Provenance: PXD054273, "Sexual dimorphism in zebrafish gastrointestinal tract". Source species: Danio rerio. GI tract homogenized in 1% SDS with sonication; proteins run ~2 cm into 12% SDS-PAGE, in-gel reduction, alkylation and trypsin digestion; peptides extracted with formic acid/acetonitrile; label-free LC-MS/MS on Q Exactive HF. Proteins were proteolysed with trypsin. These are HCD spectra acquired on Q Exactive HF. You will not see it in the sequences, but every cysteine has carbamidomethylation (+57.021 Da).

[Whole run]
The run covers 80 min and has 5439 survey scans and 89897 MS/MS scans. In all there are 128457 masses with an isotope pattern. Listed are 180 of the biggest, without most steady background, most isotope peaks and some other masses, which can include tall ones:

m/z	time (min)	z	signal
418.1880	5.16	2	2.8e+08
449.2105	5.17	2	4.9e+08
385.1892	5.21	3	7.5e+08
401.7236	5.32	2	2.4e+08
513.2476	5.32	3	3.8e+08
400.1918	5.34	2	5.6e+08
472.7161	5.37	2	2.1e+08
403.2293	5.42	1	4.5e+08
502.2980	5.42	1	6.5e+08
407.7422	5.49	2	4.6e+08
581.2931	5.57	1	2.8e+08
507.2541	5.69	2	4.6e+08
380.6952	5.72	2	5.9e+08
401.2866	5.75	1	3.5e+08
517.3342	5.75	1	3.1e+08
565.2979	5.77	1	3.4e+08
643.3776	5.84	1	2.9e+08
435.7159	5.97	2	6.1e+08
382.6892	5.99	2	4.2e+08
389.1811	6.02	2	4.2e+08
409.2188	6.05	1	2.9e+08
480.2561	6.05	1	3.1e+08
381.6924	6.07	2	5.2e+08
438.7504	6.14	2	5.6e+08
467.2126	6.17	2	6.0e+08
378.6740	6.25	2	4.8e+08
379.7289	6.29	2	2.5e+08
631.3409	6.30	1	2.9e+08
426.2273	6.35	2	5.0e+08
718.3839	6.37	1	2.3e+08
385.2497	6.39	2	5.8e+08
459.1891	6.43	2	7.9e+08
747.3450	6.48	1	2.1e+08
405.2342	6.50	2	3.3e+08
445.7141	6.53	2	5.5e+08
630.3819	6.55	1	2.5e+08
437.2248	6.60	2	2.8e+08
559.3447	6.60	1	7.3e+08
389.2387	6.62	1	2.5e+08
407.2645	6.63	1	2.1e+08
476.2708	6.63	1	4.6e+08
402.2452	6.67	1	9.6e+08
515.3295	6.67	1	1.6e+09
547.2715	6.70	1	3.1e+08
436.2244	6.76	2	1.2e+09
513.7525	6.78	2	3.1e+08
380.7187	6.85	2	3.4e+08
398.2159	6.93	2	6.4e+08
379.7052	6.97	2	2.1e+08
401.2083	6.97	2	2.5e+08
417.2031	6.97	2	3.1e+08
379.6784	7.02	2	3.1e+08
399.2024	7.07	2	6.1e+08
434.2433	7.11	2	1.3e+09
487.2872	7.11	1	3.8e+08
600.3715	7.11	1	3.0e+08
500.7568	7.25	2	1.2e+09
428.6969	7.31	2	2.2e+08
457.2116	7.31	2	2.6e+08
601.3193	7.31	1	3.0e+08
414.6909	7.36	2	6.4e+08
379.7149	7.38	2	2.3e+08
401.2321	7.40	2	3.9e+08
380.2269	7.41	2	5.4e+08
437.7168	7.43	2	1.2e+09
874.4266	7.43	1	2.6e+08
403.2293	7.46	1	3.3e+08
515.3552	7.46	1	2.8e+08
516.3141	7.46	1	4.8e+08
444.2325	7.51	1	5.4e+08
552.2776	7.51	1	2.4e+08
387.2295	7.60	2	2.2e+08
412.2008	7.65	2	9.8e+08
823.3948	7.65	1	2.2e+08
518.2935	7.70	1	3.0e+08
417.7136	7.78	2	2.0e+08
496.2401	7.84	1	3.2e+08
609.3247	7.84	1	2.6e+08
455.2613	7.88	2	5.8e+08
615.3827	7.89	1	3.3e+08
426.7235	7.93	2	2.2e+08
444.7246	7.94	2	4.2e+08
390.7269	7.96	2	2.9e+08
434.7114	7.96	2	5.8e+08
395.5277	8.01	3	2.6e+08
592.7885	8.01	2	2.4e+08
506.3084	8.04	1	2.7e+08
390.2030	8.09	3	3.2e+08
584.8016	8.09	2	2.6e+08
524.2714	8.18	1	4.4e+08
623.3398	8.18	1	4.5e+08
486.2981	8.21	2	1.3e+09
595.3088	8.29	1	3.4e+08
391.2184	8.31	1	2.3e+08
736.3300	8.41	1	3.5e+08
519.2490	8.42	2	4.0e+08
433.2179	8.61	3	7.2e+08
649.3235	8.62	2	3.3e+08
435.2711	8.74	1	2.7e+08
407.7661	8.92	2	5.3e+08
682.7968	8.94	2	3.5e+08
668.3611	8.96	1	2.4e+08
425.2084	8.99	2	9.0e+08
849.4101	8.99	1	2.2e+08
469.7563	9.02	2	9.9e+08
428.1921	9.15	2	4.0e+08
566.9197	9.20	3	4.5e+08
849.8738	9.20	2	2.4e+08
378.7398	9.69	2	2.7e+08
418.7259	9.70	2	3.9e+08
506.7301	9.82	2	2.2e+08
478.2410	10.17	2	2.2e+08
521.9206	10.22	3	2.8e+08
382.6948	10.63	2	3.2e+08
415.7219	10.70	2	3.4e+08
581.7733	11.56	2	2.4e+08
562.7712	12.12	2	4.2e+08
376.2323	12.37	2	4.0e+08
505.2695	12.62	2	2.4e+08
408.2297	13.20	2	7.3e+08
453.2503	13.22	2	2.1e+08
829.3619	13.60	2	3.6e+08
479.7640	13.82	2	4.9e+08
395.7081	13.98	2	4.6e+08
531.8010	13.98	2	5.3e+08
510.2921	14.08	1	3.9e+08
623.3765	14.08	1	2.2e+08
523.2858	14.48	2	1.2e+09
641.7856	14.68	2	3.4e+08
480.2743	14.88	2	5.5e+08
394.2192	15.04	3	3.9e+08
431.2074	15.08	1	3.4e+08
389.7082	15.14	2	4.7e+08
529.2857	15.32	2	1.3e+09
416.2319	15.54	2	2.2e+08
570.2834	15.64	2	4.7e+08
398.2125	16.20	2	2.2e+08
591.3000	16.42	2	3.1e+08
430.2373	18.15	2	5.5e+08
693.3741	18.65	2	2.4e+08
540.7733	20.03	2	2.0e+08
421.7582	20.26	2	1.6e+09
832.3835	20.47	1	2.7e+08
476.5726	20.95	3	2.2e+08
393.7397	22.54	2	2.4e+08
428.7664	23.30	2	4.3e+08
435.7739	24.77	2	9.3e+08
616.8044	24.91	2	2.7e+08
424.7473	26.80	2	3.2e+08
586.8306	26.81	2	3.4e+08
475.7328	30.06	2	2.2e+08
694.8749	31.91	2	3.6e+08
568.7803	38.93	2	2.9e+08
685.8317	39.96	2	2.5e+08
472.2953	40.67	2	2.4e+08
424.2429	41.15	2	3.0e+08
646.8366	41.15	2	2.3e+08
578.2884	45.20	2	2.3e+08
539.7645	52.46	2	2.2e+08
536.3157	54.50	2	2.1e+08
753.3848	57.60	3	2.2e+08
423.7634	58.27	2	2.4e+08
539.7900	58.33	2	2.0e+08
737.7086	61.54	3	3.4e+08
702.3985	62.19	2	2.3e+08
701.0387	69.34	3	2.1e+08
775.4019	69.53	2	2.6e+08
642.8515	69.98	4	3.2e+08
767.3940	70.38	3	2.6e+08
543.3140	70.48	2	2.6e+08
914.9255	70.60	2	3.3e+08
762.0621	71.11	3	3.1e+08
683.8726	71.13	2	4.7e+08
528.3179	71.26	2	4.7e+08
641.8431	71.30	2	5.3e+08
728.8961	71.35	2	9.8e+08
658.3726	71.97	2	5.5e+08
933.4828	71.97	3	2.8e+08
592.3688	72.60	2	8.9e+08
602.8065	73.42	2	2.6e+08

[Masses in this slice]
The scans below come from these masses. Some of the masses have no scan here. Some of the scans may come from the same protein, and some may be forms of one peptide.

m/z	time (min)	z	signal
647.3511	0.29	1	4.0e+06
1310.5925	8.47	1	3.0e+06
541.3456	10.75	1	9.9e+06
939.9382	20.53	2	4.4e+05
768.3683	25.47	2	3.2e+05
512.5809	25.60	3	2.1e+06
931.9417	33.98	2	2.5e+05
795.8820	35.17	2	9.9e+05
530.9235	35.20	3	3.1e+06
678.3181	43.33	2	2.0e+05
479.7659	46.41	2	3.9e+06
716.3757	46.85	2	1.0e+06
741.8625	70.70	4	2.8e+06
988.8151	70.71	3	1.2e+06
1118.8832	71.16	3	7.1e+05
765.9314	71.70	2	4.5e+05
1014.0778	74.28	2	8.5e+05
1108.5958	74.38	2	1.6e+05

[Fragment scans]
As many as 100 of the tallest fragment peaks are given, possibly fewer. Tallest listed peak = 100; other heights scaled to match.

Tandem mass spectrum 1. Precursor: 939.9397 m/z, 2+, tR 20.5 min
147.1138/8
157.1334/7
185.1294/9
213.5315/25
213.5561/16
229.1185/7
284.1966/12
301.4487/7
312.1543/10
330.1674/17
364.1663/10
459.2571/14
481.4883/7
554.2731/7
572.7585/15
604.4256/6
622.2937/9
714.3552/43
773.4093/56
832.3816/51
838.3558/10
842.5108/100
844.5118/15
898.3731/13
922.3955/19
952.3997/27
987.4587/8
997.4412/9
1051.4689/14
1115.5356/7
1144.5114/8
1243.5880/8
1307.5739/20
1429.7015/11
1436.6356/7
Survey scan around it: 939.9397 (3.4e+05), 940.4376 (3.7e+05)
Call: VETLEGAQVNAQQM(+15.99)GCK - 99%
From: Protein-glucosylgalactosylhydroxylysine glucosidase (pgghg, A0JMP0)
Annotation: 147.1138 = y1, 229.1185 = b2, 312.1543 = b3-H2O, 330.1674 = b3, 364.1663 = y3, 838.3558 = y7, 952.3997 = y8, 1051.4689 = y9, 1115.5356 = y10-CH4SO, 1243.5880 = y12-CH4SO, 1307.5739 = y12, 1436.6356 = y13

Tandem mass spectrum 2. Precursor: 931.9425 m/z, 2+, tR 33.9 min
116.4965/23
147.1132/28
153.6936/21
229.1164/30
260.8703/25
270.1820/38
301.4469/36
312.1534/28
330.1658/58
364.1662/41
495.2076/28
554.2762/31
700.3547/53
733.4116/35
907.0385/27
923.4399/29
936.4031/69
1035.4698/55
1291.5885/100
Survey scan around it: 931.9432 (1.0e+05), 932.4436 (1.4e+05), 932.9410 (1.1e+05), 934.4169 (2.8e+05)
Against scan 1, the neutral mass is about 15.99 Da lighter. Recurring here: scan 1's b2, b3, y1 and y3. Shifted by that mass: that scan's y8 to 936.4031, y9 to 1035.4698, y12 to 1291.5885.
Call: VETLEGAQVNAQQMGCK - 99%
From: Protein-glucosylgalactosylhydroxylysine glucosidase (pgghg, A0JMP0)
Annotation: 147.1132 = y1, 229.1164 = b2, 312.1534 = b3-H2O, 330.1658 = b3, 364.1662 = y3, 495.2076 = y4, 554.2762 = b5-H2O, 700.3547 = b7, 923.4399 = precursor-NH3^2, 936.4031 = y8, 1035.4698 = y9, 1291.5885 = y12

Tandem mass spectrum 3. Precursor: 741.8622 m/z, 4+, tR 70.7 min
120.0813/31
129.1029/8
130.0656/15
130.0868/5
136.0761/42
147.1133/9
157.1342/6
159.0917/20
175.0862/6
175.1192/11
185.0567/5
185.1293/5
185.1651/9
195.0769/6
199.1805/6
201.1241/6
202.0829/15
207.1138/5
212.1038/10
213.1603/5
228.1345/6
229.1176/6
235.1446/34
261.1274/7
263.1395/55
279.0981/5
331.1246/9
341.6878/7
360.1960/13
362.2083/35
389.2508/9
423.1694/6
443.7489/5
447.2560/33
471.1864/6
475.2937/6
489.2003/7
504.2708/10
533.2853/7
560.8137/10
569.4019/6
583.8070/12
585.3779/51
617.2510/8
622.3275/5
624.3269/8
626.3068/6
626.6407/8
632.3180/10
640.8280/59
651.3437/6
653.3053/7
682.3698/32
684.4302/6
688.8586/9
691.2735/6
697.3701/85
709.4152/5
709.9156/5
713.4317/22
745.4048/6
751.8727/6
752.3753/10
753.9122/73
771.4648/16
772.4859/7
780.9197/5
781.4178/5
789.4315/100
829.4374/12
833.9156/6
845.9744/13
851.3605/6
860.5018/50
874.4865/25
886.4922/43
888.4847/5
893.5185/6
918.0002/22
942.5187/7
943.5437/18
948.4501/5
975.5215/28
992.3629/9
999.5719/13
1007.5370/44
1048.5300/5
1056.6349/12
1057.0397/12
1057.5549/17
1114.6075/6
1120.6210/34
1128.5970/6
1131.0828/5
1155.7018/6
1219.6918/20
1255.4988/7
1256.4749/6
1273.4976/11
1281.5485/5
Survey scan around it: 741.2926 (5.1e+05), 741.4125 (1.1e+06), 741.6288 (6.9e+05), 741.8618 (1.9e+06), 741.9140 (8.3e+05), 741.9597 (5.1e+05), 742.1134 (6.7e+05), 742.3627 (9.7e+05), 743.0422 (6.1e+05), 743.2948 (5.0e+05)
Call: SNESAQSFYDSGLALINTGDLRPSHQR selected as M+1 - 99%
From: Protein-glucosylgalactosylhydroxylysine glucosidase (pgghg, A0JMP0)
Annotation: 120.0813 = immonium F, 136.0761 = immonium Y, 157.1342 = int. LA-CO, 175.1192 = y1, 185.0567 = b2-NH3, 185.1293 = int. LA, 201.1241 = int. DL-CO, 202.0829 = b2, 228.1345 = int. IN, 229.1176 = int. DL, 279.0981 = int. YD, 331.1246 = b3, 447.2560 = y7^2, 471.1864 = b5-H2O, 489.2003 = b5, 533.2853 = y9^2, 583.8070 = y10^2, 617.2510 = b6, 624.3269 = y5, 632.3180 = y11-NH3^2, 640.8280 = y11^2, 688.8586 = y12-NH3^2, 697.3701 = y12^2, 745.4048 = y13-NH3^2, 753.9122 = y13^2, 780.9197 = y14-NH3^2, 781.4178 = y14-NH3^2 iso1, 789.4315 = y14^2, 845.9744 = y15^2, 851.3605 = b8, 874.4865 = y16^2, 893.5185 = y7, 918.0002 = y17^2, 975.5215 = y18^2, 1048.5300 = y9-NH3, 1057.0397 = y19^2, 1255.4988 = b12-H2O, 1256.4749 = b12-NH3, 1273.4976 = b12

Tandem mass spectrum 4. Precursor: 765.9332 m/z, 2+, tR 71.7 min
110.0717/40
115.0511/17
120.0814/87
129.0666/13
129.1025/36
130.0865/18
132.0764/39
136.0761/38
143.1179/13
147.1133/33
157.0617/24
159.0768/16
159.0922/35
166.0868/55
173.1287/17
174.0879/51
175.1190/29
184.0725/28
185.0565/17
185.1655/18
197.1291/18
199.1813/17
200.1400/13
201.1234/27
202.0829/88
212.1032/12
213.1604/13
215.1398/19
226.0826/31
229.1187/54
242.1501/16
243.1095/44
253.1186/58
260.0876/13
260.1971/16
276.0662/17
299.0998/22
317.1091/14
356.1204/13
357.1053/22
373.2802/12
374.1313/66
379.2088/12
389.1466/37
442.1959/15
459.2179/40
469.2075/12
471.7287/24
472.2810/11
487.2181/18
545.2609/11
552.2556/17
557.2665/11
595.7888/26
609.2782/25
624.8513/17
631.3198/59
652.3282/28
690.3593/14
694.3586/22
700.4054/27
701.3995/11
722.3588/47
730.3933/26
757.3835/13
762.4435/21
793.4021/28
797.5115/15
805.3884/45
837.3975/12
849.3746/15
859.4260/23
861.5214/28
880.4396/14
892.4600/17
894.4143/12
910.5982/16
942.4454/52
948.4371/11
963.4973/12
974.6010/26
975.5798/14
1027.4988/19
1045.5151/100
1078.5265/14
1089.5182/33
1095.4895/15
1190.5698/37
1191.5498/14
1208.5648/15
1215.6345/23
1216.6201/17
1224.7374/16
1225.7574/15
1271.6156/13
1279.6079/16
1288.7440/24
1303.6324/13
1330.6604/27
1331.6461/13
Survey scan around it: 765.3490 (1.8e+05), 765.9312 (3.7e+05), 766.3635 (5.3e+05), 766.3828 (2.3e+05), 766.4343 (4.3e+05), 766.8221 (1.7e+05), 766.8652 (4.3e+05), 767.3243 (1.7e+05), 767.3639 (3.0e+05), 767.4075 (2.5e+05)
Call: NQSNLLVM(+15.99)EILLK - 99%
From: Protein-glucosylgalactosylhydroxylysine glucosidase (pgghg, A0JMP0)
Annotation: 129.1025 = y1-H2O, 130.0865 = y1-NH3, 147.1133 = y1, 226.0826 = b2-NH3, 243.1095 = b2, 260.1971 = y2, 373.2802 = y3, 557.2665 = b5, 700.4054 = y12-NH3^2, 762.4435 = y6, 797.5115 = y7-CH4SO, 861.5214 = y7, 910.5982 = y8-CH4SO, 974.6010 = y8, 1027.4988 = b9-H2O, 1045.5151 = b9, 1288.7440 = y11
Another precursor seems to contribute: VEITFHDEICLR/2 at m/z 766.38, with 175.1190 = y1, 229.1187 = b2, 690.3593 = y5, 805.3884 = y6, 942.4454 = y7, 1089.5182 = y8, 1190.5698 = y9

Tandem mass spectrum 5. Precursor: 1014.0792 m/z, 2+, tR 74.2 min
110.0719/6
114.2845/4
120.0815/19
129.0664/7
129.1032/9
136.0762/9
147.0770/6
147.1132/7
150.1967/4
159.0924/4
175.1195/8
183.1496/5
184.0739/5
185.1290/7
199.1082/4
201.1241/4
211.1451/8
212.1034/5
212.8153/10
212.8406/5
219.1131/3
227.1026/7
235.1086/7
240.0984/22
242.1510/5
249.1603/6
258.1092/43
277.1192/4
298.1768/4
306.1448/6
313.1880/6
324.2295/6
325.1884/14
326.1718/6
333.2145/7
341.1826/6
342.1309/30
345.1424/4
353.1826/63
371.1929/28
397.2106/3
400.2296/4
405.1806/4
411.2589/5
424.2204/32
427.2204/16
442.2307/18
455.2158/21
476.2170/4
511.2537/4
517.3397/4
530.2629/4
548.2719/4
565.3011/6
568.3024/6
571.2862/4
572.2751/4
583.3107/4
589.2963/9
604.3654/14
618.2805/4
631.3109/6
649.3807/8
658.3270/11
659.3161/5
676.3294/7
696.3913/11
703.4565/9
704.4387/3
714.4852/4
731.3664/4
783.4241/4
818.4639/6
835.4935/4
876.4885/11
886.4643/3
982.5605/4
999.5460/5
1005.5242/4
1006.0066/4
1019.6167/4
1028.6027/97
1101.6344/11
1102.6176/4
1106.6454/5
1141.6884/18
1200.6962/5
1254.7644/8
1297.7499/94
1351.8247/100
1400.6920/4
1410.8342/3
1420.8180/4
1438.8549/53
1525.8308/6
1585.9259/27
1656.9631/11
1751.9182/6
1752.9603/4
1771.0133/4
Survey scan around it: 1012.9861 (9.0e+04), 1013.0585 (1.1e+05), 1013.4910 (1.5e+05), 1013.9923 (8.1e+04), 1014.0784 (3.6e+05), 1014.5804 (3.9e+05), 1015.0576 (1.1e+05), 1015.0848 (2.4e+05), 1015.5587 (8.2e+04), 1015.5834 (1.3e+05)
Call: EQLAFSPLLPLDVSALSVK - 99%
From: Protein-glucosylgalactosylhydroxylysine glucosidase (pgghg, A0JMP0)
Annotation: 120.0815 = immonium F, 129.1032 = y1-H2O, 147.1132 = y1, 183.1496 = int. PL-CO, 185.1290 = int. LA, 201.1241 = int. LS, 211.1451 = int. PL, 219.1131 = int. AF, 235.1086 = int. FS, 240.0984 = b2-H2O, 242.1510 = int. QL, 258.1092 = b2, 298.1768 = int. SPL, 306.1448 = int. AFS, 313.1880 = int. QLA, 324.2295 = int. PLL, 326.1718 = int. PLD, 333.2145 = y3, 353.1826 = b3-H2O, 371.1929 = b3, 411.2589 = int. SPLL, 424.2204 = b4-H2O, 442.2307 = b4, 517.3397 = y5, 571.2862 = b5-H2O, 572.2751 = b5-NH3, 583.3107 = int. PLDVSA, 589.2963 = b5, 604.3654 = y6, 658.3270 = b6-H2O, 676.3294 = b6, 818.4639 = y8, 886.4643 = b8, 999.5460 = b9, 1028.6027 = y10, 1141.6884 = y11, 1254.7644 = y12, 1351.8247 = y13, 1438.8549 = y14, 1585.9259 = y15, 1656.9631 = y16

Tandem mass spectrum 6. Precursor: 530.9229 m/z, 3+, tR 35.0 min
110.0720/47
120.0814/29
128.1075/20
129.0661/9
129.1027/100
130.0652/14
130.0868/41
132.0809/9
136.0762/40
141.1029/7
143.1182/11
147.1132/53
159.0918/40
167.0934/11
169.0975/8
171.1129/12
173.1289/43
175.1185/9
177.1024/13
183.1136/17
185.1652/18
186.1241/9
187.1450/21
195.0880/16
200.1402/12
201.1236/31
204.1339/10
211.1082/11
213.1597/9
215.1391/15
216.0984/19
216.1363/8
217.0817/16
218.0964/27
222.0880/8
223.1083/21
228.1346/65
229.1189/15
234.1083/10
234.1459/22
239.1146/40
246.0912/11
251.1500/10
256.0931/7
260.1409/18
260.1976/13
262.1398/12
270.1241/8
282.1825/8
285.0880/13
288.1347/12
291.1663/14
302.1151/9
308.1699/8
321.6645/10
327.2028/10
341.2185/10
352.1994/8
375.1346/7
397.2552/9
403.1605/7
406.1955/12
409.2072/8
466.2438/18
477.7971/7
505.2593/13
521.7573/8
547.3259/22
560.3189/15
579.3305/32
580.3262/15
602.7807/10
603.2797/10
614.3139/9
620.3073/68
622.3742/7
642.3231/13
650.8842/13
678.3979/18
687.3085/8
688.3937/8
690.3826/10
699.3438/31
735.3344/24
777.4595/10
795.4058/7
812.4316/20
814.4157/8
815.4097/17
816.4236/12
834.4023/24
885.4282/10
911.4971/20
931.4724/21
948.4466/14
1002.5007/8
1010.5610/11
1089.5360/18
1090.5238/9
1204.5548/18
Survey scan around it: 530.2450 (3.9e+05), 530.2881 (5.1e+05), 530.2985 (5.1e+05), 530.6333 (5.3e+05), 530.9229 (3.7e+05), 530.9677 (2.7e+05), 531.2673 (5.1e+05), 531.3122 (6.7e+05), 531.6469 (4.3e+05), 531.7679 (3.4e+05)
Call: VTWDSADQQYHIK - 99%
From: Protein-glucosylgalactosylhydroxylysine glucosidase (pgghg, A0JMP0)
Annotation: 110.0720 = immonium H, 129.1027 = y1-H2O, 130.0868 = y1-NH3, 136.0762 = immonium Y, 147.1132 = y1, 159.0918 = immonium W, 173.1289 = a2, 183.1136 = b2-H2O, 201.1236 = b2, 260.1976 = y2, 397.2552 = y3, 403.1605 = int. TWD, 466.2438 = y7^2, 560.3189 = y4, 602.7807 = y10^2, 603.2797 = y10^2 iso1, 687.3085 = y11-NH3^2, 816.4236 = y6, 931.4724 = y7, 1002.5007 = y8, 1089.5360 = y9, 1204.5548 = y10
Another precursor seems to contribute: LNVDPDNFK/2 at m/z 531.27, with 228.1346 = b2, 327.2028 = b3, 620.3073 = y5, 735.3344 = y6, 834.4023 = y7, 948.4466 = y8

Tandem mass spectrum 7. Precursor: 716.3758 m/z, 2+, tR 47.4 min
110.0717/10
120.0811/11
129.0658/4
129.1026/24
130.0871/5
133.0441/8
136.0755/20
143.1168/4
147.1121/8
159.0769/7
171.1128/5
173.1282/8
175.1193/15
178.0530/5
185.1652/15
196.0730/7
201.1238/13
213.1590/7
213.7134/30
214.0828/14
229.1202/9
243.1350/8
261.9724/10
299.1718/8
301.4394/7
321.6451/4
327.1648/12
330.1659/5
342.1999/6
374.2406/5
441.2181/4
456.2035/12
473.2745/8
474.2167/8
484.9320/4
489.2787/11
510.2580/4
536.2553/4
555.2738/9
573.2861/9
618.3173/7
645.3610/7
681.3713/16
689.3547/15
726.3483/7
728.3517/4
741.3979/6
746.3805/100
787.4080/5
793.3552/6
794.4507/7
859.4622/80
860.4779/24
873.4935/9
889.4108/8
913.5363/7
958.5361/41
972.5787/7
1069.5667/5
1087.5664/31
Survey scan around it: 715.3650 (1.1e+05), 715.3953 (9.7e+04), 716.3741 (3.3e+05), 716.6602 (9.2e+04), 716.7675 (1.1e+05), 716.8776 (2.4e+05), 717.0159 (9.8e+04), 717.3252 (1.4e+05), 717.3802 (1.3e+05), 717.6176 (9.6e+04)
Call: GSSIEVIGAESLNR - 99%
From: Protein-glucosylgalactosylhydroxylysine glucosidase (pgghg, A0JMP0)
Annotation: 129.0658 = int. GA, 143.1168 = int. IG-CO, 171.1128 = int. IG, 173.1282 = int. SI-CO, 175.1193 = y1, 185.1652 = int. VI-CO, 201.1238 = int. SI, 213.1590 = int. VI, 214.0828 = b3-H2O, 229.1202 = int. EV, 243.1350 = int. IE, 327.1648 = b4-H2O, 330.1659 = int. SIE, 342.1999 = int. IEV, 456.2035 = b5-H2O, 474.2167 = b5, 489.2787 = y4, 555.2738 = b6-H2O, 573.2861 = b6, 618.3173 = y5, 689.3547 = y6, 746.3805 = y7, 859.4622 = y8, 958.5361 = y9, 1069.5667 = y10-H2O, 1087.5664 = y10

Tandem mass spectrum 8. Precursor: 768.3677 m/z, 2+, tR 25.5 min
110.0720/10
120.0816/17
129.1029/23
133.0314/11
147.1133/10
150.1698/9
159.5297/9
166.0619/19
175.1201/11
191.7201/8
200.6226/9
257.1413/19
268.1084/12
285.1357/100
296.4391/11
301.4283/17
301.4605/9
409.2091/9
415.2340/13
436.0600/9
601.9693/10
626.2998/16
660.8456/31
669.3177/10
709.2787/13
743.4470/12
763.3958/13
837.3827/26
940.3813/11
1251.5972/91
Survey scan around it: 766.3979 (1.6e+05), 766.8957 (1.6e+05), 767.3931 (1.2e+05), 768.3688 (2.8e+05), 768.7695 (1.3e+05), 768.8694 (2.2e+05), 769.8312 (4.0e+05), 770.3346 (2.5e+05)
Call: FHPEFDGYKPGNK - 90%
From: Protein-glucosylgalactosylhydroxylysine glucosidase (pgghg, A0JMP0)
Annotation: 110.0720 = immonium H, 120.0816 = immonium F, 129.1029 = y1-H2O, 147.1133 = y1, 257.1413 = a2, 285.1357 = b2, 415.2340 = y4, 626.2998 = y11^2, 709.2787 = int. PEFDGY, 763.3958 = y7, 1251.5972 = y11

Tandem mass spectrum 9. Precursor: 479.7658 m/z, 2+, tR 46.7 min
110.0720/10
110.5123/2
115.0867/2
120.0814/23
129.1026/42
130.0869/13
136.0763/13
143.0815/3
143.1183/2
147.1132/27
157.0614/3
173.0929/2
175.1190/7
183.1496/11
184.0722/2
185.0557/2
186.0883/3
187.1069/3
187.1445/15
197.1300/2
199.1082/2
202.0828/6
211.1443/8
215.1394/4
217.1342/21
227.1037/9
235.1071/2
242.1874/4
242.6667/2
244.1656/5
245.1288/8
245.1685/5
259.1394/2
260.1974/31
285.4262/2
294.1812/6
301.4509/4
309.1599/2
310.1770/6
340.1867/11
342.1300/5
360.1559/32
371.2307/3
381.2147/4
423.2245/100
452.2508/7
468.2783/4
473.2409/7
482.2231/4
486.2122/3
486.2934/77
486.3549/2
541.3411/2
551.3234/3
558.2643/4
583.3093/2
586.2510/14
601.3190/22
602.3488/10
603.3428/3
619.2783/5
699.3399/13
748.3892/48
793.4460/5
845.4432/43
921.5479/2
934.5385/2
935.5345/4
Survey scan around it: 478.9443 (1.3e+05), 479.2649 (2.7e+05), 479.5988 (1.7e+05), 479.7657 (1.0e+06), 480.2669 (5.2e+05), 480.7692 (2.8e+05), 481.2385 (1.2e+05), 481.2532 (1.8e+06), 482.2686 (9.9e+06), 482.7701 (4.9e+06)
Call: IPFDPELK - 99%
From: Protein-glucosylgalactosylhydroxylysine glucosidase (pgghg, A0JMP0)
Annotation: 120.0814 = immonium F, 129.1026 = y1-H2O, 130.0869 = y1-NH3, 147.1132 = y1, 183.1496 = a2, 199.1082 = int. PE-CO, 211.1443 = b2, 217.1342 = int. PF-CO, 227.1037 = int. PE, 242.1874 = y2-H2O, 245.1288 = int. PF, 260.1974 = y2, 340.1867 = int. PEL, 342.1300 = int. DPE, 360.1559 = int. PFD, 371.2307 = y3-H2O, 423.2245 = y7^2, 468.2783 = y4-H2O, 473.2409 = b4, 486.2934 = y4, 583.3093 = y5-H2O, 586.2510 = int. PFDPE, 601.3190 = y5, 699.3399 = b6, 748.3892 = y6, 845.4432 = y7

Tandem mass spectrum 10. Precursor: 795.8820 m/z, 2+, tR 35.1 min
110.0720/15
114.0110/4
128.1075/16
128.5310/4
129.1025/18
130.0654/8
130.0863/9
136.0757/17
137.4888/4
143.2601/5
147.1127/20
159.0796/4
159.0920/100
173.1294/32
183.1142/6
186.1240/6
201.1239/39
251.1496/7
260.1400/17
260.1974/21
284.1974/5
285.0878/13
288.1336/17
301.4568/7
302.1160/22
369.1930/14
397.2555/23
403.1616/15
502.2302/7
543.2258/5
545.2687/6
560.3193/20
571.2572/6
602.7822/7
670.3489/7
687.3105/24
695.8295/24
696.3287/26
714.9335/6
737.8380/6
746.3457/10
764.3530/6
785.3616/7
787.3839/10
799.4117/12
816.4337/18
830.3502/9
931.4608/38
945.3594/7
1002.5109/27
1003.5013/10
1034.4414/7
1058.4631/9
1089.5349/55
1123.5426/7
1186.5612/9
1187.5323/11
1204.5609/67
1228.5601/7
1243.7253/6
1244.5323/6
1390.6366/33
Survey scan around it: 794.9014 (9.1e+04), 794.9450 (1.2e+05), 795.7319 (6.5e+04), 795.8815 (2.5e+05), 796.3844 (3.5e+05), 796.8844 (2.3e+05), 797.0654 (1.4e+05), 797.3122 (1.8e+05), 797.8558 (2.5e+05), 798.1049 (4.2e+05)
The same neutral mass as scan 6, in a different charge state and at about the same time. Recurring here: that scan's y3, y4, y6, y7, y8, y9, y10 and y10^2.
Call: VTWDSADQQYHIK - 99%
From: Protein-glucosylgalactosylhydroxylysine glucosidase (pgghg, A0JMP0)
Annotation: 110.0720 = immonium H, 129.1025 = y1-H2O, 130.0863 = y1-NH3, 136.0757 = immonium Y, 147.1127 = y1, 159.0920 = immonium W, 173.1294 = a2, 183.1142 = b2-H2O, 201.1239 = b2, 251.1496 = int. HI, 260.1400 = int. TW-CO, 260.1974 = y2, 288.1336 = int. TW, 302.1160 = int. WD, 369.1930 = b3-H2O, 397.2555 = y3, 403.1616 = int. TWD, 502.2302 = b4, 545.2687 = y9^2, 560.3193 = y4, 571.2572 = b5-H2O, 602.7822 = y10^2, 687.3105 = y11-NH3^2, 695.8295 = y11^2, 696.3287 = y11^2 iso1, 737.8380 = y12-NH3^2, 746.3457 = y12^2, 799.4117 = y6-NH3, 816.4337 = y6, 931.4608 = y7, 1002.5109 = y8, 1089.5349 = y9, 1186.5612 = y10-H2O, 1187.5323 = y10-NH3, 1204.5609 = y10, 1390.6366 = y11

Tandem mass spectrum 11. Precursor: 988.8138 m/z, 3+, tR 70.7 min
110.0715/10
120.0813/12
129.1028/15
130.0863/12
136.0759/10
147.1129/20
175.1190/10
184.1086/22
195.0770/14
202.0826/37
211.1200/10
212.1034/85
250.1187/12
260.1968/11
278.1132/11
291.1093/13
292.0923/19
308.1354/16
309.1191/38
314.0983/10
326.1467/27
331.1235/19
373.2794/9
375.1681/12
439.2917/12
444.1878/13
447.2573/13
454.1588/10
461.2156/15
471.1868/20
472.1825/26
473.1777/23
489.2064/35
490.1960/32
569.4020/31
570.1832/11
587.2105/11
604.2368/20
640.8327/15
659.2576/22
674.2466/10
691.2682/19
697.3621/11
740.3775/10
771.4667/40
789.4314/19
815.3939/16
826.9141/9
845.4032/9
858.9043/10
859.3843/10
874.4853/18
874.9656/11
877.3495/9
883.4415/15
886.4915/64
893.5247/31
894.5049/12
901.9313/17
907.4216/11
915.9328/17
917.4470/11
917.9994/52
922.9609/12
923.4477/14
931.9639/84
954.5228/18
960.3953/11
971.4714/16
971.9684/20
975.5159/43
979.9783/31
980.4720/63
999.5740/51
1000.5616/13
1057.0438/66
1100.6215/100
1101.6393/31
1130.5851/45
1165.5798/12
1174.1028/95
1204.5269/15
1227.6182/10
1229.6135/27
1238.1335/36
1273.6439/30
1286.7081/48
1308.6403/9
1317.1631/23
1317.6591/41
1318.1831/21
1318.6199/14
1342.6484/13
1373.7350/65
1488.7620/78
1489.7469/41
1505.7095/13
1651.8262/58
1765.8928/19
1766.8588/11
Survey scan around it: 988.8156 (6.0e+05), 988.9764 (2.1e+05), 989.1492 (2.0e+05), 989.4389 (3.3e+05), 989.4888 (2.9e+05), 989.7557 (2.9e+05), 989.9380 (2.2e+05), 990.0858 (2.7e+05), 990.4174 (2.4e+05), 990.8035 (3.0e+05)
Call: SNESAQSFYDSGLALINTGDLRPSHQR selected as M+1 - 99%
From: Protein-glucosylgalactosylhydroxylysine glucosidase (pgghg, A0JMP0)
Annotation: 110.0715 = immonium H, 120.0813 = immonium F, 136.0759 = immonium Y, 175.1190 = y1, 202.0826 = b2, 314.0983 = b3-NH3, 331.1235 = b3, 447.2573 = y7^2, 471.1868 = b5-H2O, 640.8327 = y11^2, 697.3621 = y12^2, 789.4314 = y14^2, 874.4853 = y16^2, 917.9994 = y17^2, 975.5159 = y18^2, 1057.0438 = y19^2, 1130.5851 = y20^2, 1165.5798 = y21-NH3^2, 1174.1028 = y21^2, 1229.6135 = y22-NH3^2, 1238.1335 = y22^2, 1273.6439 = y23^2, 1308.6403 = y24-NH3^2, 1317.1631 = y24^2, 1317.6591 = y24^2 iso1

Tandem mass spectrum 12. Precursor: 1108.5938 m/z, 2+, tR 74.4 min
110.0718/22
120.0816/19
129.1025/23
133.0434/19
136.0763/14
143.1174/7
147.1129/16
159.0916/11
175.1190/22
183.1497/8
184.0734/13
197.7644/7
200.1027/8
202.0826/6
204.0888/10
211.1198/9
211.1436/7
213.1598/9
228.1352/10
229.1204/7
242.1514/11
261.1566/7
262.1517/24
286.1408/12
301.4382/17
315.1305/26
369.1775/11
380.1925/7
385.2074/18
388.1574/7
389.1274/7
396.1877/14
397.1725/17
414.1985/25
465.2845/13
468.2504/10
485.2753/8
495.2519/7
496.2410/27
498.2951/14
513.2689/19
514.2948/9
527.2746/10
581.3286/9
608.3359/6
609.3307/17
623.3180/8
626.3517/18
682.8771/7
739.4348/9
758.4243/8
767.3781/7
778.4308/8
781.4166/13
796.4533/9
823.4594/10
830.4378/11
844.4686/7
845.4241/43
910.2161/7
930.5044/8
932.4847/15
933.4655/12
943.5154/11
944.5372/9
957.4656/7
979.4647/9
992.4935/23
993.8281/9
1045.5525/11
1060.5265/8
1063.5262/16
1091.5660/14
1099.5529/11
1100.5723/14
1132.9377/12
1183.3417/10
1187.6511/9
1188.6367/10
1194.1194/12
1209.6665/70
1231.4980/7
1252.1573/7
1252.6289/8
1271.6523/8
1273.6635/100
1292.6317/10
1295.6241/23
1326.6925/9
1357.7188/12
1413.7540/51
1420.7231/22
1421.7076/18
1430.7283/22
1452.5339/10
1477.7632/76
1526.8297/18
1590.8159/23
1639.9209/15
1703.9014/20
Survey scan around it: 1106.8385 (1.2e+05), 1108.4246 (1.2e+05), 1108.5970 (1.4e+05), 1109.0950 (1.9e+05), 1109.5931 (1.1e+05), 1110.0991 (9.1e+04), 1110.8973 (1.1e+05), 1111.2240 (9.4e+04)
Call: QADVVLLGFPLAFPM(+15.99)SPEIR - 99%
From: Protein-glucosylgalactosylhydroxylysine glucosidase (pgghg, A0JMP0)
Annotation: 120.0816 = immonium F, 175.1190 = y1, 200.1027 = b2, 286.1408 = int. ADV, 315.1305 = b3, 385.2074 = int. ADVV, 396.1877 = b4-H2O, 397.1725 = b4-NH3, 414.1985 = b4, 485.2753 = a5, 495.2519 = b5-H2O, 496.2410 = b5-NH3, 513.2689 = b5, 514.2948 = y4, 608.3359 = b6-H2O, 609.3307 = b6-NH3, 626.3517 = b6, 739.4348 = b7, 778.4308 = b8-H2O, 781.4166 = y7-CH4SO, 796.4533 = b8, 845.4241 = y7, 943.5154 = b9, 992.4935 = y8, 1063.5262 = y9, 1209.6665 = y11-CH4SO, 1273.6635 = y11, 1413.7540 = y13-CH4SO, 1420.7231 = y12, 1477.7632 = y13, 1526.8297 = y14-CH4SO, 1590.8159 = y14, 1639.9209 = y15-CH4SO, 1703.9014 = y15

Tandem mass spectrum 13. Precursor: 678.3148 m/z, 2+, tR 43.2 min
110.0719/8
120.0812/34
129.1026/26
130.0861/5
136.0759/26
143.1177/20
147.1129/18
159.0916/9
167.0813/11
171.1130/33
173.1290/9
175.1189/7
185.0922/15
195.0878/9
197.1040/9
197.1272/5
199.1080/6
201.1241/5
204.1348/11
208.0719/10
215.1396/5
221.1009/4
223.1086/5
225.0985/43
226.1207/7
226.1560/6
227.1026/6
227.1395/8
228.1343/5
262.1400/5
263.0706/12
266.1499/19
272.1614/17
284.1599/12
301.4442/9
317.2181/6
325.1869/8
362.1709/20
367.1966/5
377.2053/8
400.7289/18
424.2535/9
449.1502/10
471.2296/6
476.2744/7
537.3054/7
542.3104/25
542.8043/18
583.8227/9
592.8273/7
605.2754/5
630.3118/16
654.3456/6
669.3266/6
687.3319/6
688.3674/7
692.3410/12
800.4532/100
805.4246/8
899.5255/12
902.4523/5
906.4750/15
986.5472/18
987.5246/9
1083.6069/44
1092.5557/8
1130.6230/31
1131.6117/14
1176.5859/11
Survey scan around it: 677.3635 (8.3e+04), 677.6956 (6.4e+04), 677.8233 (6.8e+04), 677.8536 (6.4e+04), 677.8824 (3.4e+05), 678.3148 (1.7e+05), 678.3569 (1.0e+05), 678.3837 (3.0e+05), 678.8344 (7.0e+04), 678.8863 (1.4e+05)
Call: M(+15.99)DWTITSEEVK selected as M+1 - 85%
From: Protein-glucosylgalactosylhydroxylysine glucosidase (pgghg, A0JMP0)
Annotation: 129.1026 = y1-H2O, 130.0861 = y1-NH3, 147.1129 = y1, 159.0916 = immonium W, 263.0706 = b2, 449.1502 = b3, 692.3410 = y6, 805.4246 = y7, 906.4750 = y8, 1092.5557 = y9

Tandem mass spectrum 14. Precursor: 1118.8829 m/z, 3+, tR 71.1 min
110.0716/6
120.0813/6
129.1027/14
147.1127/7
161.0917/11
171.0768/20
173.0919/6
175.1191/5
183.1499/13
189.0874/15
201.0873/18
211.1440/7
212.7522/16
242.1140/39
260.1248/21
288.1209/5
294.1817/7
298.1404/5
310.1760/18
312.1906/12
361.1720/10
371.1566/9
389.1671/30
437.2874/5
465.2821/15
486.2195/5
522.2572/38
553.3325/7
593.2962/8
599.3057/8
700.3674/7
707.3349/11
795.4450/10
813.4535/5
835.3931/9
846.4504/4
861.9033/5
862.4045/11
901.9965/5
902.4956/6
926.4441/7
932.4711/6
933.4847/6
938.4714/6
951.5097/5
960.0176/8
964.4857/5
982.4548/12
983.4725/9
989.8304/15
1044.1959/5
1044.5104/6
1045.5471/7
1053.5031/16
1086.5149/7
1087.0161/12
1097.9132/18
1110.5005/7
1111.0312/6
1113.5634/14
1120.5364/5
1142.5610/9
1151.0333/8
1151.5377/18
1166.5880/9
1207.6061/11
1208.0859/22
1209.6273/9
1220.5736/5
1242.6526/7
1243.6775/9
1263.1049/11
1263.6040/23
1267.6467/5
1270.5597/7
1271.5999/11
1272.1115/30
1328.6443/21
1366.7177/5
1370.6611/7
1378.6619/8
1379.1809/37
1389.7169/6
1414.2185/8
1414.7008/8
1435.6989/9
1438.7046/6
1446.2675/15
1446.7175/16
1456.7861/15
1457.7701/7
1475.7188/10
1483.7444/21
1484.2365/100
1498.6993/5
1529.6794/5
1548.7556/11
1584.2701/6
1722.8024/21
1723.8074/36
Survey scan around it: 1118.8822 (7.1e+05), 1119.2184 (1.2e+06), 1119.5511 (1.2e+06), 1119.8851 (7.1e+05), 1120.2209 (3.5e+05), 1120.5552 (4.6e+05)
Call: TSAEPITIQLESSFKPQSEDIAFQNAPDYK - 99%
From: Protein-glucosylgalactosylhydroxylysine glucosidase (pgghg, A0JMP0)
Annotation: 120.0813 = immonium F, 129.1027 = y1-H2O, 147.1127 = y1, 161.0917 = a2, 171.0768 = b2-H2O, 189.0874 = b2, 242.1140 = b3-H2O, 260.1248 = b3, 288.1209 = int. SAE, 294.1817 = int. PIT-H2O, 298.1404 = int. AEP, 310.1760 = y2, 312.1906 = int. PIT, 361.1720 = a4, 371.1566 = b4-H2O, 389.1671 = b4, 486.2195 = b5, 522.2572 = y4, 553.3325 = int. PITIQ, 593.2962 = y5, 599.3057 = b6, 707.3349 = y6, 835.3931 = y7, 861.9033 = y15^2, 964.4857 = b18-NH3^2, 982.4548 = y8, 1053.5031 = y9, 1086.5149 = y19^2, 1087.0161 = y19^2 iso1, 1142.5610 = b21-H2O^2, 1151.0333 = y20^2, 1151.5377 = y20^2 iso1, 1166.5880 = y10, 1263.1049 = y22-NH3^2, 1263.6040 = y11-H2O, 1271.5999 = y22^2, 1272.1115 = y22^2 iso1, 1378.6619 = y24^2, 1483.7444 = y26^2, 1722.8024 = y15, 1723.8074 = y15 iso1

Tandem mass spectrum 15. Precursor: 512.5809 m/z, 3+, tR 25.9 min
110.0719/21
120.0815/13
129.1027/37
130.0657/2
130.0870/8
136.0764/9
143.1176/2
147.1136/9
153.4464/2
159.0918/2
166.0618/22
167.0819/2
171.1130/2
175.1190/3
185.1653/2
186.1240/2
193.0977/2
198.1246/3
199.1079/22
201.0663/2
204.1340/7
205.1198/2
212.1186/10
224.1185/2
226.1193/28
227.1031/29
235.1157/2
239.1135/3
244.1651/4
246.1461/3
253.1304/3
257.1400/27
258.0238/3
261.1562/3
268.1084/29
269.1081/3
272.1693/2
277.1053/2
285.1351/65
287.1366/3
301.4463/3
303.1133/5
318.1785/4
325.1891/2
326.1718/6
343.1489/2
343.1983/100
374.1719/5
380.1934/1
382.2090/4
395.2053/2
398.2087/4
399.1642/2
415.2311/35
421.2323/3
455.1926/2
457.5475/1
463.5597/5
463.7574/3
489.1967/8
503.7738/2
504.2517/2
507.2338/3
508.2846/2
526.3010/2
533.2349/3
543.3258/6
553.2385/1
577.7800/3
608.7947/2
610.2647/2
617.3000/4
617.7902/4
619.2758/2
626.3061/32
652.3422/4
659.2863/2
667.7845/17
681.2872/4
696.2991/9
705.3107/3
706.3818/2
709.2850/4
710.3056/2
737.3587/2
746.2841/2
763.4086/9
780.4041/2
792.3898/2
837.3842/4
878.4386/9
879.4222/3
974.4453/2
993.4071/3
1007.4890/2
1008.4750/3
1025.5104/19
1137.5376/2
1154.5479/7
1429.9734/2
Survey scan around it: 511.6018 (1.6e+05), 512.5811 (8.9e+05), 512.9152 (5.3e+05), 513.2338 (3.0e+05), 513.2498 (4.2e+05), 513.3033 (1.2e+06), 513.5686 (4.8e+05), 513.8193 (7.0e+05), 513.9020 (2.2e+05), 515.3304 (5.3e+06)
Same neutral mass as scan 8, at another charge and at about the same time. Recurring here: that scan's b2, y1, y4, y7 and y11^2.
Call: FHPEFDGYKPGNK - 99%
From: Protein-glucosylgalactosylhydroxylysine glucosidase (pgghg, A0JMP0)
Annotation: 110.0719 = immonium H, 120.0815 = immonium F, 129.1027 = y1-H2O, 130.0870 = y1-NH3, 136.0764 = immonium Y, 147.1136 = y1, 199.1079 = int. PE-CO, 227.1031 = int. PE, 257.1400 = a2, 261.1562 = y2, 272.1693 = y5^2, 285.1351 = b2, 318.1785 = y3, 374.1719 = int. PEF, 382.2090 = y7^2, 398.2087 = y4-NH3, 415.2311 = y4, 463.5597 = y12^3, 489.1967 = int. PEFD, 504.2517 = y9-H2O^2, 526.3010 = y5-NH3, 543.3258 = y5, 577.7800 = y10^2, 617.3000 = y11-H2O^2, 617.7902 = y11-NH3^2, 626.3061 = y11^2, 706.3818 = y6, 709.2850 = int. PEFDGY, 763.4086 = y7, 878.4386 = y8, 993.4071 = b8, 1007.4890 = y9-H2O, 1008.4750 = y9-NH3, 1025.5104 = y9, 1137.5376 = y10-NH3, 1154.5479 = y10

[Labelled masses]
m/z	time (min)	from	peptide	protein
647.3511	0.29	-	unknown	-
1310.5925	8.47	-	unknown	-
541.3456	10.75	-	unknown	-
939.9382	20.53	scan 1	VETLEGAQVNAQQM(+15.99)GCK	pgghg
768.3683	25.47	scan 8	FHPEFDGYKPGNK	pgghg
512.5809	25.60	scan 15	FHPEFDGYKPGNK	pgghg
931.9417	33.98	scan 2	VETLEGAQVNAQQMGCK	pgghg
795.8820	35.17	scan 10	VTWDSADQQYHIK	pgghg
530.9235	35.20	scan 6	VTWDSADQQYHIK	pgghg
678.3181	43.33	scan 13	M(+15.99)DWTITSEEVK selected as M+1	pgghg
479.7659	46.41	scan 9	IPFDPELK	pgghg
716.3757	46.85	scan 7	GSSIEVIGAESLNR	pgghg
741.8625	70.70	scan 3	SNESAQSFYDSGLALINTGDLRPSHQR selected as M+1	pgghg
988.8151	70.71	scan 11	SNESAQSFYDSGLALINTGDLRPSHQR selected as M+1	pgghg
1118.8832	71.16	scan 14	TSAEPITIQLESSFKPQSEDIAFQNAPDYK	pgghg
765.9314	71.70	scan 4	NQSNLLVM(+15.99)EILLK	pgghg
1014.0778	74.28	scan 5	EQLAFSPLLPLDVSALSVK	pgghg
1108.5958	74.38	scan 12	QADVVLLGFPLAFPM(+15.99)SPEIR	pgghg

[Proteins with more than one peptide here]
- Scans 1, 2, 3, 4, 5, 6, 7, 8, 9, 10, 11, 12, 13, 14 and 15: 11 peptides of Protein-glucosylgalactosylhydroxylysine glucosidase (pgghg, A0JMP0). These scans cover residues 64-76, 80-109, 162-188, 196-209, 284-300, 369-381, 434-454, 457-476, 565-583 and 592-602 of its 655 residues.